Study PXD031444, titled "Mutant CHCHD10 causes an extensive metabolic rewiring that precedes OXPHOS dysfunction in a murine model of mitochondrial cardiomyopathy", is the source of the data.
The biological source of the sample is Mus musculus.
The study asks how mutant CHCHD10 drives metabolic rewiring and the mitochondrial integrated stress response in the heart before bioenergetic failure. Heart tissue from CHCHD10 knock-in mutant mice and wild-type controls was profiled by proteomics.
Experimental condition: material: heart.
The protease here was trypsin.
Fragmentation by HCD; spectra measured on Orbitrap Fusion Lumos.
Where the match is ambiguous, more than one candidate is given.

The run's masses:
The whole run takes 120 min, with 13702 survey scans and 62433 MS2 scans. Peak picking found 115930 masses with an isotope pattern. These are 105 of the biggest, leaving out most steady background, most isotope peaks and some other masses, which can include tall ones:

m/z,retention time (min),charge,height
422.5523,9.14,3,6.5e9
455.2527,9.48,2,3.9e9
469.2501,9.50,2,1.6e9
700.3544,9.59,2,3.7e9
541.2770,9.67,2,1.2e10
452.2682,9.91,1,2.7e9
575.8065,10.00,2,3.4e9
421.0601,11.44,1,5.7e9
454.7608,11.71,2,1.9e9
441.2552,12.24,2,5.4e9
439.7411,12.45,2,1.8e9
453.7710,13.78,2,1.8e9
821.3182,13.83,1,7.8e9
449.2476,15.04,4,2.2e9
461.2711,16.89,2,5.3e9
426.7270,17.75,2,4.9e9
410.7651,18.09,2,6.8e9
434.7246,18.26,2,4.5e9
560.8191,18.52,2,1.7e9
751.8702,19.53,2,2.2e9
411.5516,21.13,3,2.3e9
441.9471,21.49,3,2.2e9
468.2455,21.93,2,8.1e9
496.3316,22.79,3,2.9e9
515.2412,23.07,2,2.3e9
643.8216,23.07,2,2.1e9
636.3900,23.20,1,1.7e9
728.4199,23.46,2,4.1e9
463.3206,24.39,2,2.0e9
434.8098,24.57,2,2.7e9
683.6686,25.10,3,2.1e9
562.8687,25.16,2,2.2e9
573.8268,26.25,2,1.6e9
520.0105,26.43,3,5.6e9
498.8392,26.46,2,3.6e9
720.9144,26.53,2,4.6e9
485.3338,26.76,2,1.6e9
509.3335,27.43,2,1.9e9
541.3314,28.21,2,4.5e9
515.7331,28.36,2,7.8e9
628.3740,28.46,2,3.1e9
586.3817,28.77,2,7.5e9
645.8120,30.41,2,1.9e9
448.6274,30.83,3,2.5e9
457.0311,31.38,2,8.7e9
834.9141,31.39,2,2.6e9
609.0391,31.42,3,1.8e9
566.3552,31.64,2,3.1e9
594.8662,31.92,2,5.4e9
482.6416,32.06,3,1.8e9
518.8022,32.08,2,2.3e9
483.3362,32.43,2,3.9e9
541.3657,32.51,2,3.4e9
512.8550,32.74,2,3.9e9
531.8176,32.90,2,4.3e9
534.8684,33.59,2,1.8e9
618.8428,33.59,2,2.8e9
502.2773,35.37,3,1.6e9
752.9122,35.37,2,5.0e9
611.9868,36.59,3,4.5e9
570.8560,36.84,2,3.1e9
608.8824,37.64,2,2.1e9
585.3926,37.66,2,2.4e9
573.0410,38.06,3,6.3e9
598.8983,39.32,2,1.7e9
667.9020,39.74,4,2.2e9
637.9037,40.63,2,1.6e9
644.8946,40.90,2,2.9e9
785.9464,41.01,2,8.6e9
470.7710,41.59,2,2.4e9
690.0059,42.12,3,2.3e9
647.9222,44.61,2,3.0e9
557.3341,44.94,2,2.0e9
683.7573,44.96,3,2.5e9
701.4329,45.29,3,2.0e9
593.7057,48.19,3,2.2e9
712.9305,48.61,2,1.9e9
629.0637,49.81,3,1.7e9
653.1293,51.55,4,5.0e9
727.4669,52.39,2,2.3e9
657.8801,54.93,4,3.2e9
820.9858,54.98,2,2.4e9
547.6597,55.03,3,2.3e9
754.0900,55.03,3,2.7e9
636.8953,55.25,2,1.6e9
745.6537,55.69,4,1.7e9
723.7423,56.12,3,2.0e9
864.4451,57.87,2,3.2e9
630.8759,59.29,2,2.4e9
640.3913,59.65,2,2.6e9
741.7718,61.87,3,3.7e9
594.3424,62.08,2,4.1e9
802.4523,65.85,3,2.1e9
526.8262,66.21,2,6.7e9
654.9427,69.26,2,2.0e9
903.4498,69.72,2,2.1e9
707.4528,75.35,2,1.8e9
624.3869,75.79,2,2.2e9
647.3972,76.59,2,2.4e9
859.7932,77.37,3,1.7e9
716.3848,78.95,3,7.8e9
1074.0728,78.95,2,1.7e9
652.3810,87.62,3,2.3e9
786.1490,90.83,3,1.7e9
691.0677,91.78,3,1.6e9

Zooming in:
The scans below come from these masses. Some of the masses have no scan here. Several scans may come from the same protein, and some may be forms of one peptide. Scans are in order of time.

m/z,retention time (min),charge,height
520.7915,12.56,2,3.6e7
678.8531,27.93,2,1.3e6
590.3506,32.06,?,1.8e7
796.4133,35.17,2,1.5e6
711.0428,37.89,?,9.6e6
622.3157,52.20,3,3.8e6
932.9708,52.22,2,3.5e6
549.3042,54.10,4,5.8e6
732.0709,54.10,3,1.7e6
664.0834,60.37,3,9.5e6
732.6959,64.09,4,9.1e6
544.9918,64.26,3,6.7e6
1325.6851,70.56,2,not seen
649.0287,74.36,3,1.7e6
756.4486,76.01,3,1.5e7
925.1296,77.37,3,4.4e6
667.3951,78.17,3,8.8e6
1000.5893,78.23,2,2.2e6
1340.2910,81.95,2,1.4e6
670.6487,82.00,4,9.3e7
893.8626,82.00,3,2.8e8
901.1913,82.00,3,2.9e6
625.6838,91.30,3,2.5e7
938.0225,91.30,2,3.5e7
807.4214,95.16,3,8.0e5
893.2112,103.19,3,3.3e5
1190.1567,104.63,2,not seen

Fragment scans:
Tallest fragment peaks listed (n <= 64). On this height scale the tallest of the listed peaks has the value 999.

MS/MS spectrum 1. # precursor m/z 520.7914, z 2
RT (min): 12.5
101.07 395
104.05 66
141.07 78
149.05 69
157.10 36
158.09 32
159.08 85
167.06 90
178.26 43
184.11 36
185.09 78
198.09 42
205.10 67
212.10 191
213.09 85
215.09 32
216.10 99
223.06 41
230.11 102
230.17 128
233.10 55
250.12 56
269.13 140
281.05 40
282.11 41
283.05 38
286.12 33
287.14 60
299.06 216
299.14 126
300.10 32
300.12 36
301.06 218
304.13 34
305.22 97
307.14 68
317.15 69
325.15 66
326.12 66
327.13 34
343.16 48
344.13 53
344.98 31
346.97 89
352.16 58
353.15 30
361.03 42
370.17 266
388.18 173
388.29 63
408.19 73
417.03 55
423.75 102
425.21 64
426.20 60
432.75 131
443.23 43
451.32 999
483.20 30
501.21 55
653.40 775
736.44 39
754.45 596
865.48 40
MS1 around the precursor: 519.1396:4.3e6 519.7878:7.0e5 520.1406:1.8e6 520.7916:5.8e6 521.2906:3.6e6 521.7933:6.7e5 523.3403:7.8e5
Peak labels: 451.32: y1, 653.40: y3, 754.45: y4, 101.07: Q immonium, 370.17: b4-H2O, 212.10: internal QT-H2O, 388.18: b4, 269.13: b3-H2O, 432.75: y5-H2O(2+), 299.14: internal SQT-H2O, 230.11: internal QT, 216.10: internal SQ, 305.22: tag ion, 159.08: b2, 141.07: b2-H2O, 317.15: internal SQT, 205.10: internal TM-CO, 104.05: M immonium, 287.14: b3, 501.21: b5-H2O, 233.10: internal TM, 198.09: internal SQ-H2O, 865.48: y5-NH3, 736.44: y4-H2O, 304.13: internal TMA, 286.12: internal TMA-H2O, 215.09: internal TM-H2O
Leading candidate: ASQTMAK[TMTpro] 80%

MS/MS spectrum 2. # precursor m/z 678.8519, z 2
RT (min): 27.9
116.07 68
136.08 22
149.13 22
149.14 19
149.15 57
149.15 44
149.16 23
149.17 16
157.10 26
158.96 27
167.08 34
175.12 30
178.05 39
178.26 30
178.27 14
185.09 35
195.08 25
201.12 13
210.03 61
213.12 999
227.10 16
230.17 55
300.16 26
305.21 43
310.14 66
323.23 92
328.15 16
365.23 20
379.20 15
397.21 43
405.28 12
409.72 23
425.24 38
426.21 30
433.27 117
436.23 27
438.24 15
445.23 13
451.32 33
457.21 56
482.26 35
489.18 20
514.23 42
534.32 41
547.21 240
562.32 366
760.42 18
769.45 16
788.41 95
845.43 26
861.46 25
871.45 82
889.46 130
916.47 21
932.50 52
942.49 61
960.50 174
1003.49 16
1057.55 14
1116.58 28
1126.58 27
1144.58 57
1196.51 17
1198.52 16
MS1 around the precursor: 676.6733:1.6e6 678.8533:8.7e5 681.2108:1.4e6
Peak labels: 213.12: y2, 562.32: b2, 960.50: b6, 889.46: b5, 433.27: b1, 788.41: b4, 871.45: b5-H2O, 116.07: y1, 310.14: internal PET-H2O, 942.49: b6-H2O, 1144.58: b8, 932.50: a6, 397.21: y4, 305.21: tag ion, 534.32: a2, 185.09: internal PS, 167.08: internal PS-H2O, 1116.58: a8, 1126.58: b8-H2O, 157.10: internal PS-CO, 300.16: y3, 861.46: a5, 760.42: a4, 227.10: internal EP, 328.15: internal PET, 379.20: y4-H2O, 1057.55: b7, 405.28: a1
Leading candidate: [TMTpro]-QEPETAPSPP 99%

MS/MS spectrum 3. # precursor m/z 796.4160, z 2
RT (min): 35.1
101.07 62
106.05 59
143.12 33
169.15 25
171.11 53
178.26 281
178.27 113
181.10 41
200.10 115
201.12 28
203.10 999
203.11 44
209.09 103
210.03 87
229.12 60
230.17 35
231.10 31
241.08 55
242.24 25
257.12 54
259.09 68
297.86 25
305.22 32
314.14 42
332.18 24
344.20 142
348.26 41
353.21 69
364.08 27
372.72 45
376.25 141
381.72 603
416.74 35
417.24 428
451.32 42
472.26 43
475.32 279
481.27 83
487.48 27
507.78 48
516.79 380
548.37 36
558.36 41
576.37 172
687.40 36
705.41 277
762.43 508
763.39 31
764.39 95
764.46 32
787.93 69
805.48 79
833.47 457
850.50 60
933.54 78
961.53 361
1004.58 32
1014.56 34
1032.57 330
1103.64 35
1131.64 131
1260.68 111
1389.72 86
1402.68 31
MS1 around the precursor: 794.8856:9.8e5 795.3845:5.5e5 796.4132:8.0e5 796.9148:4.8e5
Peak labels: 203.10: y2, 762.43: b5, 833.47: b6, 961.53: b7, 1032.57: b8, 475.32: b2, 705.41: b4, 576.37: b3, 376.25: b1, 1131.64: b9, 200.10: internal AQ, 1260.68: b10, 1389.72: b11, 805.48: a6, 933.54: a7, 259.09: internal EE, 101.07: Q immonium, 229.12: internal VE, 106.05: y1, 241.08: internal EE-H2O, 257.12: internal GAQ, 171.11: internal AV, 314.14: y3-H2O, 348.26: a1, 558.36: b3-H2O, 687.40: b4-H2O, 548.37: a3, 1103.64: a9, 1014.56: b8-H2O, 143.12: internal AV-CO, 305.22: tag ion, 231.10: internal TE, 201.12: internal VT
Leading candidate: [TMTpro]-AVTEGAQAVEEPS 99%

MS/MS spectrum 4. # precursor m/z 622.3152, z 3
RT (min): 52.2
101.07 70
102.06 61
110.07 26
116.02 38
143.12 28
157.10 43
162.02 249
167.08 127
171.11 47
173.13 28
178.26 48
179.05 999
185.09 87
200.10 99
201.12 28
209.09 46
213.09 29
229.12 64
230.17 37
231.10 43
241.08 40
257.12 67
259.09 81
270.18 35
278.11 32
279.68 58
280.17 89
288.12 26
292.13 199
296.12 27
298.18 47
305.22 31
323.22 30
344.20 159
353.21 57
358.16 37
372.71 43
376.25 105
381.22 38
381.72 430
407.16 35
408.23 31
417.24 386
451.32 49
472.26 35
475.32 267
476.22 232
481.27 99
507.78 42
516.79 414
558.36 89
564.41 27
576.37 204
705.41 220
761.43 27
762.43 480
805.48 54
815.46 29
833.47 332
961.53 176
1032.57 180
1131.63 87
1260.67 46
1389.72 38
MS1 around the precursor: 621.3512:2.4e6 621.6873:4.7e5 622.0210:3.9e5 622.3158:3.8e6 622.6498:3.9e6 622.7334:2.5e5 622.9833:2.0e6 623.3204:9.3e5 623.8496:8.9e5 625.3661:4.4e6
Relative to scan 3, the neutral mass is about 273.11 Da heavier. Shared peaks include that scan's b4, b5, b6, b7, b8, b9, b10 and b11. Shifted by that mass: scan 3's y2 to 476.22 (y4 here).
Peak labels: 179.05: y1, 762.43: b5, 833.47: b6, 475.32: b2, 476.22: y4, 705.41: b4, 576.37: b3, 292.13: y2, 1032.57: b8, 961.53: b7, 167.08: internal PS-H2O, 376.25: b1, 200.10: internal AQ, 280.17: internal PSI-H2O, 558.36: b3-H2O, 1131.63: b9, 185.09: internal PS, 259.09: internal EE, 101.07: Q immonium, 257.12: internal GAQ, 229.12: internal VE, 102.06: E immonium, 805.48: a6, 298.18: internal PSI, 171.11: internal AV, 1260.67: b10, 157.10: internal PS-CO, 231.10: internal TE, 241.08: internal EE-H2O, 1389.72: b11, 358.16: internal VEE, 305.22: tag ion, 815.46: b6-H2O, 213.09: internal TE-H2O, 173.13: internal VT-CO, 201.12: internal VT, 143.12: internal AV-CO, 288.12: internal TEG
Leading candidate: [TMTpro]-AVTEGAQAVEEPSIC[Carbamidomethyl] 99%

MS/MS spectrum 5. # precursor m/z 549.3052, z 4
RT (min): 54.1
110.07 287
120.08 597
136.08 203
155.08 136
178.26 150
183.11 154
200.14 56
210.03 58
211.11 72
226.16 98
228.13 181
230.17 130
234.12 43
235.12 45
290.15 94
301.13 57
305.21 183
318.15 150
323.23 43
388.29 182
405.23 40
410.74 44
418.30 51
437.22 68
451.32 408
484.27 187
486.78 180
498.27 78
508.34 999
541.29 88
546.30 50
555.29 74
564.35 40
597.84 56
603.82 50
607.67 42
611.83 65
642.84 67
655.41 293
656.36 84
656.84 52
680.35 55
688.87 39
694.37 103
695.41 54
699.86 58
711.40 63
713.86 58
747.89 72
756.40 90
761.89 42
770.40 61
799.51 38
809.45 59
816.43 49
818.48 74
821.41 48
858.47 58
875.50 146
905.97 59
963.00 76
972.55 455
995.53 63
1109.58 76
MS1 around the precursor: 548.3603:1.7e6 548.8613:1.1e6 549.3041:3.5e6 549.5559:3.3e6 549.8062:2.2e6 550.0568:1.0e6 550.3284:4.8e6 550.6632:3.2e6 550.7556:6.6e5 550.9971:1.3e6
Peak labels: 508.34: y2, 120.08: F immonium, 972.55: y6, 451.32: y1, 655.41: y3, 110.07: H immonium, 136.08: Y immonium, 305.21: tag ion, 228.13: b2, 486.78: y6(2+), 318.15: internal PGY, 875.50: y5, 155.08: internal PG, 694.37: y12(3+), 226.16: y1(2+), 656.36: y11(3+), 818.48: y4, 211.11: b2-NH3, 611.83: b7(2+), 711.40: internal DK[TMTpro]Y, 770.40: b10(2+), 809.45: internal NFDK[TMTpro], 858.47: y5-NH3, 301.13: internal YH, 200.14: a2, 680.35: b9-NH3(2+), 695.41: internal FDK[TMTpro], 235.12: internal HP, 761.89: b10-NH3(2+), 688.87: b9(2+)
Leading candidate: INFDK[TMTpro]YHPGYFGK[TMTpro] 99%

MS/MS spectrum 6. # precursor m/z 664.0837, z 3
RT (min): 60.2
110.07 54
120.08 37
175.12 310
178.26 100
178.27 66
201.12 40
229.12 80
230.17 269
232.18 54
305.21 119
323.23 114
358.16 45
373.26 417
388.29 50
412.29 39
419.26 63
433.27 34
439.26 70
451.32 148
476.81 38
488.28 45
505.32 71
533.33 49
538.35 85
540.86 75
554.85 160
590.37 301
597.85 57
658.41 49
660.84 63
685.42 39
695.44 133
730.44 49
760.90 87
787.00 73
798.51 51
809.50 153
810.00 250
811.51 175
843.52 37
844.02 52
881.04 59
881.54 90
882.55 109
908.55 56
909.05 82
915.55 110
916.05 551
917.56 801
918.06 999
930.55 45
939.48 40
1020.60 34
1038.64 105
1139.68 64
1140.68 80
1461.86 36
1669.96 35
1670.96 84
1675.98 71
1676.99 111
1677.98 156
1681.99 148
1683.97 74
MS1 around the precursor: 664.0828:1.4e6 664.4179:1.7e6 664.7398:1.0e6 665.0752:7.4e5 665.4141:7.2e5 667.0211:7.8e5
Peak labels: 373.26: y3, 175.12: y1, 590.37: b6(2+), 810.00: b10(2+)+i, 811.51: y7, 554.85: b5(2+), 809.50: b10(2+), 695.44: b8(2+), 305.21: tag ion, 882.55: y8, 1038.64: y10, 1140.68: y11+i, 505.32: b4(2+), 439.26: internal PIID, 1139.68: y11, 419.26: b1, 658.41: precursor-NH3(3+), 488.28: y4, 476.81: b3(2+)
Leading candidate: [TMTpro]-NK[TMTpro]TGVAPIIDVVR 99%

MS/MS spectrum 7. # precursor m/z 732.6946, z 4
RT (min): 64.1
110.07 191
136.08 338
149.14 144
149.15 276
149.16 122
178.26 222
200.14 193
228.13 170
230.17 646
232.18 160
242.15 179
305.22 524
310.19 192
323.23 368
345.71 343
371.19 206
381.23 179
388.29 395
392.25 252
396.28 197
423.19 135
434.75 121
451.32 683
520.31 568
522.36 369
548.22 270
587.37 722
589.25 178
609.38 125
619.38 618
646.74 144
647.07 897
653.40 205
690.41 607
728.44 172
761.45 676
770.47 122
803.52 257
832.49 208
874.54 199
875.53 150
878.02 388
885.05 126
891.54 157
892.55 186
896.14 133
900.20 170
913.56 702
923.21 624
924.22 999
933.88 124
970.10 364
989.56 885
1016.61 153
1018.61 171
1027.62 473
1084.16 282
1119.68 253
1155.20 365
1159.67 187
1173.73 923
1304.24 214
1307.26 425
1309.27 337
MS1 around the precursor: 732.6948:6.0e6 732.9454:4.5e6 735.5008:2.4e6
Peak labels: 1173.73: y8, 647.07: y12(3+), 989.56: b7, 587.37: y8(2+), 913.56: y11(2+), 451.32: y1, 761.45: b5, 619.38: b3, 690.41: b4, 520.31: b2, 305.22: tag ion, 1027.62: y13(2+), 878.02: b11(2+), 1155.20: y16(2+), 970.10: y12(2+), 136.08: Y immonium, 1084.16: y14(2+), 803.52: y9(2+), 1119.68: y15(2+), 392.25: b1, 371.19: internal AALD, 653.40: internal GYK[TMTpro], 874.54: b6, 396.28: y4(2+), 200.14: internal QV-CO, 1159.67: b9, 242.15: internal VAA, 728.44: precursor-NH3(4+), 1018.61: y13-H2O(2+), 228.13: internal QV, 885.05: y10(2+), 609.38: y11(3+), 770.47: y16(3+)
Leading candidate: [TMTpro]-SQVAALDLGYK[TMTpro]PGVEAIRK[TMTpro] 99%

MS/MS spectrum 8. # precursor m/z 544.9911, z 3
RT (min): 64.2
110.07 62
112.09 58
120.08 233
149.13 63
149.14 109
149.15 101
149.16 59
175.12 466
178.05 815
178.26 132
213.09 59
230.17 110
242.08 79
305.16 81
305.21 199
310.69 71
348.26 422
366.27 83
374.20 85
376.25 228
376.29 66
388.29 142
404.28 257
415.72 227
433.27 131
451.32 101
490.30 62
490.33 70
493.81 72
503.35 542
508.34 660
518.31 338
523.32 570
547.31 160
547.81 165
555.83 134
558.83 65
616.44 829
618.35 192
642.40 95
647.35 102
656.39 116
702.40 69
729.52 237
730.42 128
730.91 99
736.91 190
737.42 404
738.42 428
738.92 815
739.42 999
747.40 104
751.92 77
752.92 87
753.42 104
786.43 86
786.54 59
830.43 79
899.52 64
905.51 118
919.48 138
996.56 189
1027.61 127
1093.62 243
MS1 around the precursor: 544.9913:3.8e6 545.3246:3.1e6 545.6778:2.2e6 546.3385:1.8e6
Peak labels: 523.32: b2, 175.12: y1, 348.26: a1, 518.31: y4, 1093.62: y9-NH3, 120.08: F immonium, 376.25: b1, 305.21: tag ion, 996.56: y8-NH3, 547.81: y9-NH3(2+)+i, 547.31: y9-NH3(2+), 555.83: y9(2+), 656.39: b9(2+), 647.35: y5, 786.43: y6-NH3, 305.16: y2-NH3, 493.81: b6(2+), 899.52: y7-NH3, 112.09: R-NH3 immonium
Leading candidate: [TMTpro]-AFPPLREPVFR 99%

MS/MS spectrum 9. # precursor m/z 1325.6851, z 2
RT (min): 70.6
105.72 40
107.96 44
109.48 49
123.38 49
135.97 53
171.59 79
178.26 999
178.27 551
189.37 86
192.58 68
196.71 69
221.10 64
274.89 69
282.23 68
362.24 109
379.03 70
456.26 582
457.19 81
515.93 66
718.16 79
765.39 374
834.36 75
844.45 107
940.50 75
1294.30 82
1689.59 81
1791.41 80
Peak labels: 456.26: y4, 765.39: y7, 362.24: b1, 844.45: b6
Leading candidate: [TMTpro]-GAPAQDPVFTALAPEDPPDPSPR isolated at M+1 60%

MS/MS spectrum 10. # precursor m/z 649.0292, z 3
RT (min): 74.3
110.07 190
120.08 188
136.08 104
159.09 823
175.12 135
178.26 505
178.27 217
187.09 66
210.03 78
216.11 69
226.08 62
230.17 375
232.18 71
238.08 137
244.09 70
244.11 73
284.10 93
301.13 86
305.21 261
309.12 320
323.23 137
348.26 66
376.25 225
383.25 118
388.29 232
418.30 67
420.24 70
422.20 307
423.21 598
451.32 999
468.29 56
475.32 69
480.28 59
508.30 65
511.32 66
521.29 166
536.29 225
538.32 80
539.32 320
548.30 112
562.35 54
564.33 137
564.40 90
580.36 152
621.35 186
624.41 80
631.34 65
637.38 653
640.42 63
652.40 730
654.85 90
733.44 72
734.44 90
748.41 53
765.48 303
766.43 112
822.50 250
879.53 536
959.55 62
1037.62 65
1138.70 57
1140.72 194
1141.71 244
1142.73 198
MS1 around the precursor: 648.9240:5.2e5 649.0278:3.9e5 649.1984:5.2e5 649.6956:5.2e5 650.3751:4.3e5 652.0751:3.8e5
Peak labels: 451.32: y1, 159.09: W immonium, 652.40: b3, 637.38: y3, 879.53: b6, 539.32: b2, 765.48: b4, 305.21: tag ion, 822.50: b5, 376.25: b1, 580.36: y2, 766.43: y4, 136.08: Y immonium, 301.13: internal WN, 624.41: a3, 244.11: internal GW, 244.09: internal NE, 216.11: internal GW-CO, 511.32: a2, 348.26: a1, 226.08: internal NE-H2O, 562.35: y2-H2O, 748.41: y4-H2O
Leading candidate: [TMTpro]-AYLLGGWNEGEK[TMTpro] 99%

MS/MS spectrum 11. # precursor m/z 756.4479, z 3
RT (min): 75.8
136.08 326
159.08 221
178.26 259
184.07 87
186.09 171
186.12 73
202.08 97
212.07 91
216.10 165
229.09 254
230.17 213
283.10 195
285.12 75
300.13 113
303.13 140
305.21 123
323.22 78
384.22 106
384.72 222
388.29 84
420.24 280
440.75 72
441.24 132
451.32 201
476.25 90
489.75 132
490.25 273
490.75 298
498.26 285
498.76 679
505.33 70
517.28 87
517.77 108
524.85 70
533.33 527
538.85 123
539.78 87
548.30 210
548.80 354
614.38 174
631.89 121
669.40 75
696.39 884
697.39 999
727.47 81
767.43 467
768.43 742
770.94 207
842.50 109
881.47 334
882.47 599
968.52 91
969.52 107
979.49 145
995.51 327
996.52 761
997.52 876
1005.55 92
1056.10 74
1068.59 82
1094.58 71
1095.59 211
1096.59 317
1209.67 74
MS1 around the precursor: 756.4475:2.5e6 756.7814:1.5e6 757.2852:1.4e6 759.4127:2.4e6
Peak labels: 136.08: Y immonium, 770.94: b7(2+), 451.32: y1, 614.38: y2, 305.21: tag ion, 538.85: b4(2+), 631.89: b5(2+), 842.50: y4, 727.47: y3
Leading candidate: [TMTpro]-EK[TMTpro]PLWYDIYK[TMTpro] 90%

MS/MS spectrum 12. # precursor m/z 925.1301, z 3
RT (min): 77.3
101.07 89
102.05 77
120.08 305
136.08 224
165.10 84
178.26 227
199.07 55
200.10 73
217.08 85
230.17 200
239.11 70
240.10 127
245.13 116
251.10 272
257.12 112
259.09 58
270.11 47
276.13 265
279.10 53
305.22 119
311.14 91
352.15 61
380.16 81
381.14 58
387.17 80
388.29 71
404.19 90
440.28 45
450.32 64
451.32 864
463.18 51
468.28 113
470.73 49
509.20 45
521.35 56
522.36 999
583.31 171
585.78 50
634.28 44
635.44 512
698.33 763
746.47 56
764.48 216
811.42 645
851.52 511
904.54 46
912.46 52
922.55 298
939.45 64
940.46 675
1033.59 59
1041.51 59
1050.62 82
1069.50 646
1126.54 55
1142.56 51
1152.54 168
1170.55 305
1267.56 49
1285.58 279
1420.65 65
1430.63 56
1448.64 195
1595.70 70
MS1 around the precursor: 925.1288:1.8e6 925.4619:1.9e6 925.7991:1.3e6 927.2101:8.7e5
Peak labels: 522.36: y2, 451.32: y1, 698.33: b3, 940.46: b5, 1069.50: b6, 811.42: b4, 635.44: y3, 851.52: y5, 120.08: F immonium, 1170.55: b7, 922.55: y6, 1285.58: b8, 251.10: internal N[Deamidated]Y-CO, 276.13: internal FQ, 136.08: Y immonium, 764.48: y4, 1448.64: b9, 583.31: b2, 1152.54: b7-H2O, 305.22: tag ion, 468.28: b1, 257.12: internal QQ, 404.19: internal FQQ, 101.07: Q immonium, 217.08: internal TN[Deamidated], 1050.62: y7, 102.05: E immonium, 200.10: internal QA, 1595.70: b10, 1420.65: a9, 1033.59: y7-NH3, 1041.51: a6, 259.09: internal EE, 1430.63: b9-H2O, 746.47: y4-H2O, 199.07: internal TN[Deamidated]-H2O, 279.10: internal N[Deamidated]Y, 912.46: a5, 1142.56: a7, 1267.56: b8-H2O, 904.54: y6-H2O, 440.28: a1
Leading candidate: [TMTpro]-YDDIEETN[Deamidated]YFQQASELAK[TMTpro] 99%

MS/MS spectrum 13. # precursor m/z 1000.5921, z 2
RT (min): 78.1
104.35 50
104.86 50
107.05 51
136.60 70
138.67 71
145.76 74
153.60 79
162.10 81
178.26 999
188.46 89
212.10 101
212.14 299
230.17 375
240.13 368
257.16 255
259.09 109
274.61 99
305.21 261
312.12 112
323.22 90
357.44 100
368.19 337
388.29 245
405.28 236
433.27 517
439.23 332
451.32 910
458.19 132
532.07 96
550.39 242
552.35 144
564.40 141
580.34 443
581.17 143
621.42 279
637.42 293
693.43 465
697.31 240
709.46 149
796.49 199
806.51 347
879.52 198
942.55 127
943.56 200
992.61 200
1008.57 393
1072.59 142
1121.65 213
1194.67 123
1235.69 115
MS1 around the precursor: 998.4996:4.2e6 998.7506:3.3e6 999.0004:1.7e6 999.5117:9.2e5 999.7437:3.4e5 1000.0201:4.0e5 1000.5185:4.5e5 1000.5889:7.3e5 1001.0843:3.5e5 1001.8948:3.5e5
Peak labels: 451.32: y1, 433.27: b1, 693.43: b3, 580.34: b2, 1008.57: b6, 806.51: b4, 637.42: y3, 305.21: tag ion, 550.39: y2, 405.28: a1, 1121.65: b7, 992.61: y6, 879.52: y5, 552.35: a2, 1194.67: y8, 1235.69: b8
Leading candidate: [TMTpro]-QFLLSDINQSVK[TMTpro] 99%

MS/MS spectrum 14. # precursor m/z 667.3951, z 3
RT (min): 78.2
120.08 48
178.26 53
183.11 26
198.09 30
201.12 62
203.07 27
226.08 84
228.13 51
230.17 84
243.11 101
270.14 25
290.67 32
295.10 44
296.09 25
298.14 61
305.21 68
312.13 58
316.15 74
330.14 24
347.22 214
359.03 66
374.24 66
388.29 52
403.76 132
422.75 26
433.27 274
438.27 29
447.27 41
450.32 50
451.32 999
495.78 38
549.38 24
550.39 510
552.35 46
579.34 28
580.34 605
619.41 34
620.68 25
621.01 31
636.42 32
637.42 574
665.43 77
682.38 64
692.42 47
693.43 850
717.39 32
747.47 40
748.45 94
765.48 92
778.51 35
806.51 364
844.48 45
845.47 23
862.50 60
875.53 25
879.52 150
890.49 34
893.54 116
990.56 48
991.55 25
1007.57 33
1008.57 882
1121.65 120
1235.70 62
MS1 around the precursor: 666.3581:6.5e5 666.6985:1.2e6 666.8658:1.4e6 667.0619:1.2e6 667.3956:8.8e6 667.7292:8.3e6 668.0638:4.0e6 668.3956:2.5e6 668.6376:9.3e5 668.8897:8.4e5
Same neutral mass as scan 13, at another charge and at about the same time. Recurring here: scan 13's b4, b6, b7, b8, y1, y2, y3 and y5.
Peak labels: 451.32: y1, 1008.57: b6, 693.43: b3, 580.34: b2, 637.42: y3, 550.39: y2, 806.51: b4, 433.27: b1, 879.52: y5, 1121.65: b7, 893.54: b5, 243.11: internal NQ, 748.45: y4-NH3, 765.48: y4, 665.43: a3, 316.15: internal LSD, 305.21: tag ion, 374.24: y4-H2O(2+), 201.12: internal LS, 1235.70: b8, 298.14: internal LSD-H2O, 862.50: y5-NH3, 312.13: internal NQS-H2O, 228.13: internal IN, 120.08: F immonium, 990.56: b6-H2O, 552.35: a2, 747.47: y4-H2O, 778.51: a4, 619.41: y3-H2O, 203.07: internal SD, 183.11: internal LS-H2O, 875.53: b5-H2O, 991.55: b6-NH3, 330.14: internal NQS
Leading candidate: [TMTpro]-QFLLSDINQSVK[TMTpro] 99%

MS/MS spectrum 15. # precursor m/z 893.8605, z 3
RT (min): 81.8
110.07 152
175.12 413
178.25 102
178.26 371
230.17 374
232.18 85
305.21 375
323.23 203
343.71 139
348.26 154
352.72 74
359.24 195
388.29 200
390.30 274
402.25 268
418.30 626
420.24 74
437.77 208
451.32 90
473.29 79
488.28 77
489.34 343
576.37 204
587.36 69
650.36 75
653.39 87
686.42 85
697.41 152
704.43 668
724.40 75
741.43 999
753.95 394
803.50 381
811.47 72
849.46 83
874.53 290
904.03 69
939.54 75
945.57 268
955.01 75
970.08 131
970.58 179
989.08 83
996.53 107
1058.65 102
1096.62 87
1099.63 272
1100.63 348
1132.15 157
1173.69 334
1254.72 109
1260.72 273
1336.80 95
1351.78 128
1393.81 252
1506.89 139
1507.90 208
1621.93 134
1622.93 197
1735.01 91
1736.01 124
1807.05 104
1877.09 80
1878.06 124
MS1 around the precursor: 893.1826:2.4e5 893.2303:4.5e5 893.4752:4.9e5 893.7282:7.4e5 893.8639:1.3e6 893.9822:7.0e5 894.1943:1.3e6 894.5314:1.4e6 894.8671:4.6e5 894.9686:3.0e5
Peak labels: 741.43: y7, 704.43: b4, 418.30: b1, 175.12: y1, 753.95: y11(2+), 803.50: b5, 305.21: tag ion, 489.34: b2, 1173.69: b9, 874.53: b6, 390.30: a1, 945.57: b7, 1393.81: y10, 1507.90: y11+i, 576.37: b3, 1622.93: y12+i, 359.24: y3, 970.58: b13(2+)+i, 697.41: y10(2+), 1506.89: y11, 1621.93: y12, 970.08: b13(2+), 1736.01: y13+i, 1058.65: b8, 1336.80: y9, 1735.01: y13, 653.39: internal GYK[TMTpro], 686.42: b4-H2O, 1877.09: y15, 488.28: y4, 724.40: y7-NH3, 811.47: y12(2+)
Leading candidate: [TMTpro]-IASQVAALDLGYK[TMTpro]PGVEAIR 99%

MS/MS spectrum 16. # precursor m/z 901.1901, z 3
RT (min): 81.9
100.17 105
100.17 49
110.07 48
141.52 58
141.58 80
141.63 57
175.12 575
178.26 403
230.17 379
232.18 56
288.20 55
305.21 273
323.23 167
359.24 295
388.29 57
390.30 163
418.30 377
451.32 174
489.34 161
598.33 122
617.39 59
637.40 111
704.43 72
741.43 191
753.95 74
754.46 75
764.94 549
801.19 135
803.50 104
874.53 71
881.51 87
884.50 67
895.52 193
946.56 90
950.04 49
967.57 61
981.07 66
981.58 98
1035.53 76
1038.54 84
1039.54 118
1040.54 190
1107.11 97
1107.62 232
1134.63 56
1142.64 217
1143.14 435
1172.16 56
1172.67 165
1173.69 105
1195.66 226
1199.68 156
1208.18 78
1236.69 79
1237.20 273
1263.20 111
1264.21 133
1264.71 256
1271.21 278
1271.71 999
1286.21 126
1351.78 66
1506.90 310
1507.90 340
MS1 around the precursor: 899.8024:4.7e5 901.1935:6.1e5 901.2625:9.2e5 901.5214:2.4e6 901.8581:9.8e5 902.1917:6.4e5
Relative to scan 15, this peptide measures about 21.99 Da heavier. Recurring here: that scan's b4, b5, b6, y1, y3, y7, y11 and y11(2+). Moved by the same mass, divided by the ion's charge: that scan's b9 to 1195.66, b13(2+) to 981.07.
Peak labels: 175.12: y1, 1143.14: y19(2+)+i, 418.30: b1, 1507.90: y11+i, 1506.90: y11, 359.24: y3, 305.21: tag ion, 1107.62: y18(2+)+i, 1195.66: b9, 1142.64: y19(2+), 895.52: precursor-NH3(3+), 741.43: y7, 390.30: a1, 489.34: b2, 803.50: b5, 981.58: b13(2+)+i, 1107.11: y18(2+), 754.46: y11(2+)+i, 753.95: y11(2+), 704.43: b4, 874.53: b6, 981.07: b13(2+), 1172.16: b17(2+), 288.20: y2, 950.04: y15(2+)
Leading candidate: [TMTpro]-IASQVAALDLGYK[TMTpro]PGVEAIR and a sodium ion in place of a proton (+21.982 Da), position not fixed by the fragments 90%

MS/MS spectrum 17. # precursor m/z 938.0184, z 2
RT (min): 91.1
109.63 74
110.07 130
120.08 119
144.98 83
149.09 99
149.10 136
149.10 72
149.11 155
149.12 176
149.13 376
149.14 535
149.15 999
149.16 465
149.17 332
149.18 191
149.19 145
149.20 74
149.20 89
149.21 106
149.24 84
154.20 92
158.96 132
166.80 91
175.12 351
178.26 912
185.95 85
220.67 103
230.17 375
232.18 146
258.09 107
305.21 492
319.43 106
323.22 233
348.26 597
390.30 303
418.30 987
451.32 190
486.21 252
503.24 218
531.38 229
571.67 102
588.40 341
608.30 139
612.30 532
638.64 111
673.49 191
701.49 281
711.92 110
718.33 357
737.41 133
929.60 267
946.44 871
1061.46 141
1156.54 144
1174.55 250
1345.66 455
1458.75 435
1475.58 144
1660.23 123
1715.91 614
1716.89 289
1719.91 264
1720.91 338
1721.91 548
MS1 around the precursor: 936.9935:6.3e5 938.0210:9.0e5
Peak labels: 418.30: b1, 946.44: y8, 305.21: tag ion, 718.33: y6, 175.12: y1, 588.40: b3, 390.30: a1, 701.49: b4, 929.60: b6, 486.21: y4-NH3, 1174.55: y10, 531.38: b2, 503.24: y4, 673.49: a4, 1156.54: y10-H2O, 1061.46: y9
Leading candidate: [TMTpro]-LLGILDVENTPC[Carbamidomethyl]AR 99%

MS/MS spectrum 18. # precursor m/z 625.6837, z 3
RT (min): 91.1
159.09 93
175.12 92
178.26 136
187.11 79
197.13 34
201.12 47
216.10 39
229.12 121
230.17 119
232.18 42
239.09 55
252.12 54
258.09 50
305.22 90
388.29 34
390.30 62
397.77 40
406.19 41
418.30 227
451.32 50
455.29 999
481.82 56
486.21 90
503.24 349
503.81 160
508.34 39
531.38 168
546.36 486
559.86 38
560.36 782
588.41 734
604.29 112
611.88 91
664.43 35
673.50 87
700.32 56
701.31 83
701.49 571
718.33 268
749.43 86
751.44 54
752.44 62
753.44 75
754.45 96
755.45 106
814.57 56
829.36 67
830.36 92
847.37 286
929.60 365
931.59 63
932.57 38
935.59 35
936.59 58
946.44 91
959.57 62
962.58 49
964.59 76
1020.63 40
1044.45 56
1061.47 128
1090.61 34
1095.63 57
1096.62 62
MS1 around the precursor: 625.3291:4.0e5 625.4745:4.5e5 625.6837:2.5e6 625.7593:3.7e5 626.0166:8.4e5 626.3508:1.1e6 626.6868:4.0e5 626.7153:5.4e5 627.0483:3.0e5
Same neutral mass as scan 17, in a different charge state and at about the same time. The peaks in common include that scan's b3, b4, b6, y1, y4, y6, y8 and y9.
Peak labels: 588.41: b3, 701.49: b4, 929.60: b6, 503.24: y4, 847.37: y7, 718.33: y6, 418.30: b1, 531.38: b2, 1061.47: y9, 229.12: internal LD, 604.29: y5, 175.12: y1, 946.44: y8, 305.22: tag ion, 486.21: y4-NH3, 673.50: a4, 701.31: y6-NH3, 829.36: y7-H2O, 390.30: a1, 814.57: b5, 700.32: y6-H2O, 1044.45: y9-NH3, 252.12: y4(2+), 258.09: internal PC[Carbamidomethyl], 201.12: internal LD-CO, 406.19: y3, 216.10: internal NT
Leading candidate: [TMTpro]-LLGILDVENTPC[Carbamidomethyl]AR 99%

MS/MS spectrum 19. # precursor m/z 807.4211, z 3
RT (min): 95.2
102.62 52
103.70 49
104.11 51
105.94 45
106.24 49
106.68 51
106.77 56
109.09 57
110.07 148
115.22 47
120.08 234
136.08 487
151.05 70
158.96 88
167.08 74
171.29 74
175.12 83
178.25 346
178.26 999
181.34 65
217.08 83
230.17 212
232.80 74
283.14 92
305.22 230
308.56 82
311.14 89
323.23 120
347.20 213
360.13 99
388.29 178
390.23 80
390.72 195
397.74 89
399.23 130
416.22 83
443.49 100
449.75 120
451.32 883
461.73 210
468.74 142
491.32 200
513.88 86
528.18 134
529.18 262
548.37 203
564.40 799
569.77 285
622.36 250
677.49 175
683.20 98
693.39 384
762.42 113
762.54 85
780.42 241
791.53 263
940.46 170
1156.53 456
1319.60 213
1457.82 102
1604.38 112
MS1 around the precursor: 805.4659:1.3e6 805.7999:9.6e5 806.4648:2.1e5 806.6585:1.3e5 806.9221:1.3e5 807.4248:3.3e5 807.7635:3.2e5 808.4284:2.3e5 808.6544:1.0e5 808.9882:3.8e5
Peak labels: 451.32: y1, 564.40: y2, 136.08: Y immonium, 1156.53: b8, 693.39: b4, 791.53: y4, 622.36: b3, 780.42: b5, 120.08: F immonium, 305.22: tag ion, 1319.60: b9, 491.32: b2, 677.49: y3, 940.46: b6, 762.42: b5-H2O, 217.08: internal SE
Leading candidate: [TMTpro]-SVMASC[Carbamidomethyl]SEYFYNILK[TMTpro] 99%

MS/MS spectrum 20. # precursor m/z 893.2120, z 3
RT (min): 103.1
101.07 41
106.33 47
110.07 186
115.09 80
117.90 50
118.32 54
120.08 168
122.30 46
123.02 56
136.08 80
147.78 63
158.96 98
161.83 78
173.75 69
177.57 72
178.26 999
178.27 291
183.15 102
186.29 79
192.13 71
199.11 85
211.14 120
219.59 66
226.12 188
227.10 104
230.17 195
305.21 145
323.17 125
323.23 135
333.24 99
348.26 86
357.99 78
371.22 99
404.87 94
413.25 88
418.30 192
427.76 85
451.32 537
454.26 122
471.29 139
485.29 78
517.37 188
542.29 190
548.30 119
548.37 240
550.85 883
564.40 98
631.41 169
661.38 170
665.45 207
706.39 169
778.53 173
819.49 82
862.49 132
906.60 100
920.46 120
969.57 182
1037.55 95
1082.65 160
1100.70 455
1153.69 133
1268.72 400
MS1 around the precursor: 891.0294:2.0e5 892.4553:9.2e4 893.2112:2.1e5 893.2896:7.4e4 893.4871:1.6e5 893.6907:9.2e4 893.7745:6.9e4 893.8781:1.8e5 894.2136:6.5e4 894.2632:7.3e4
Peak labels: 550.85: y7(2+), 451.32: y1, 1100.70: y7, 1268.72: b9, 665.45: y3, 418.30: b1, 517.37: b2, 969.57: b6, 778.53: y4, 631.41: b3, 1082.65: b7, 305.21: tag ion, 1153.69: b8, 323.17: internal PPQ, 906.60: y5, 564.40: y2, 101.07: Q immonium
Leading candidate: [TMTpro]-LVNQE[Dehydrated]VLADPLVPPQLTIK[TMTpro] 85%

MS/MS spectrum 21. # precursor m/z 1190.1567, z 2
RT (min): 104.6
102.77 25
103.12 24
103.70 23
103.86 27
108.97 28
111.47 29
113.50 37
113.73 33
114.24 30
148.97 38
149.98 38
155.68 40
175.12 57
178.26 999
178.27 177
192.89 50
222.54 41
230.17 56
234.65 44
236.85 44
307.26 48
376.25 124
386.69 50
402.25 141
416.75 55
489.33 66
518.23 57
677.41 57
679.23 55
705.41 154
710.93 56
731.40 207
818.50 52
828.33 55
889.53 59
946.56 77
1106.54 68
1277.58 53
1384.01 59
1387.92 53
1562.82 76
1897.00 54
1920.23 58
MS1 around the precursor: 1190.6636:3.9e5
Peak labels: 731.40: y6, 705.41: b4, 402.25: y3, 376.25: b1, 946.56: b7, 1106.54: y9, 489.33: b2, 889.53: b6, 677.41: a4, 175.12: y1, 818.50: b5
Leading candidate: [TMTpro]-ALSEIAGITLPYDTLDQVR 99%

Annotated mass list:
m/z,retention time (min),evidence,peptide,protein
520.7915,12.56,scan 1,ASQTMAK[TMTpro] (uncertain),"Ndufs1, if the peptide is right"
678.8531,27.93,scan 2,[TMTpro]-QEPETAPSPP,Mrps23
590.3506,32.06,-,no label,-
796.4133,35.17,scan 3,[TMTpro]-AVTEGAQAVEEPS,Ndufs1
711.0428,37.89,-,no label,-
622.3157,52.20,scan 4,[TMTpro]-AVTEGAQAVEEPSIC[Carbamidomethyl],Ndufs1
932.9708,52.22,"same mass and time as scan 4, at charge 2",[TMTpro]-AVTEGAQAVEEPSIC[Carbamidomethyl],Ndufs1
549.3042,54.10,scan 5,INFDK[TMTpro]YHPGYFGK[TMTpro],Rpl27a
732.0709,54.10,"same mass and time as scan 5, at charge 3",INFDK[TMTpro]YHPGYFGK[TMTpro],Rpl27a
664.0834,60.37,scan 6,[TMTpro]-NK[TMTpro]TGVAPIIDVVR,Rpl27a
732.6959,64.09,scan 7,[TMTpro]-SQVAALDLGYK[TMTpro]PGVEAIRK[TMTpro],Ndufs1
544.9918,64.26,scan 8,[TMTpro]-AFPPLREPVFR,Mrps23
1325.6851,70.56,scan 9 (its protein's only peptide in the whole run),[TMTpro]-GAPAQDPVFTALAPEDPPDPSPR isolated at M+1 (uncertain),"UPF0449 protein C19orf25 homolog (Q9D7E4), if the peptide is right (rests on one peptide)"
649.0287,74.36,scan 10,[TMTpro]-AYLLGGWNEGEK[TMTpro],Klhl31
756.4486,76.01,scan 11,[TMTpro]-EK[TMTpro]PLWYDIYK[TMTpro],Mrps23
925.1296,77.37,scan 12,[TMTpro]-YDDIEETN[Deamidated]YFQQASELAK[TMTpro],Ndufs1
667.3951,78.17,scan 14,[TMTpro]-QFLLSDINQSVK[TMTpro],Fars2
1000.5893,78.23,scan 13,[TMTpro]-QFLLSDINQSVK[TMTpro],Fars2
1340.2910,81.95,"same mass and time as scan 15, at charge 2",[TMTpro]-IASQVAALDLGYK[TMTpro]PGVEAIR,Ndufs1
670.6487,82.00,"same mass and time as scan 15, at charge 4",[TMTpro]-IASQVAALDLGYK[TMTpro]PGVEAIR,Ndufs1
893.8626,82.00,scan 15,[TMTpro]-IASQVAALDLGYK[TMTpro]PGVEAIR,Ndufs1
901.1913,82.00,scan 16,[TMTpro]-IASQVAALDLGYK[TMTpro]PGVEAIR with a sodium ion in place of a proton (+21.982 Da) (unlocalised),Ndufs1
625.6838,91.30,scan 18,[TMTpro]-LLGILDVENTPC[Carbamidomethyl]AR,Cox20
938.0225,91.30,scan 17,[TMTpro]-LLGILDVENTPC[Carbamidomethyl]AR,Cox20
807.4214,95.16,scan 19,[TMTpro]-SVMASC[Carbamidomethyl]SEYFYNILK[TMTpro],Klhl31
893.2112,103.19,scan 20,[TMTpro]-LVNQE[Dehydrated]VLADPLVPPQLTIK[TMTpro],Ndufs1
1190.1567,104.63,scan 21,[TMTpro]-ALSEIAGITLPYDTLDQVR,Ndufs1

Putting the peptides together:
- Scans 2, 8 and 11: 3 peptides of Small ribosomal subunit protein mS23 (Mrps23, Q8VE22). These scans cover residues 27-47 and 168-177 of its 177 residues.
- Scans 3, 4, 7, 12, 15, 16, 20 and 21: 7 peptides of NADH-ubiquinone oxidoreductase 75 kDa subunit, mitochondrial (Ndufs1, Q91VD9). These scans cover residues 519-539, 625-643, 656-692 and 713-727 of its 727 residues. Scan 1 may belong here too.
- Scans 5 and 6: 2 peptides of Large ribosomal subunit protein uL15 (Rpl27a, P14115). These scans cover residues 43-55 and 93-105 of its 148 residues.
- Scans 10 and 19: 2 peptides of Kelch-like protein 31 (Klhl31, G3X9D8). These scans cover residues 89-103 and 567-578 of its 634 residues.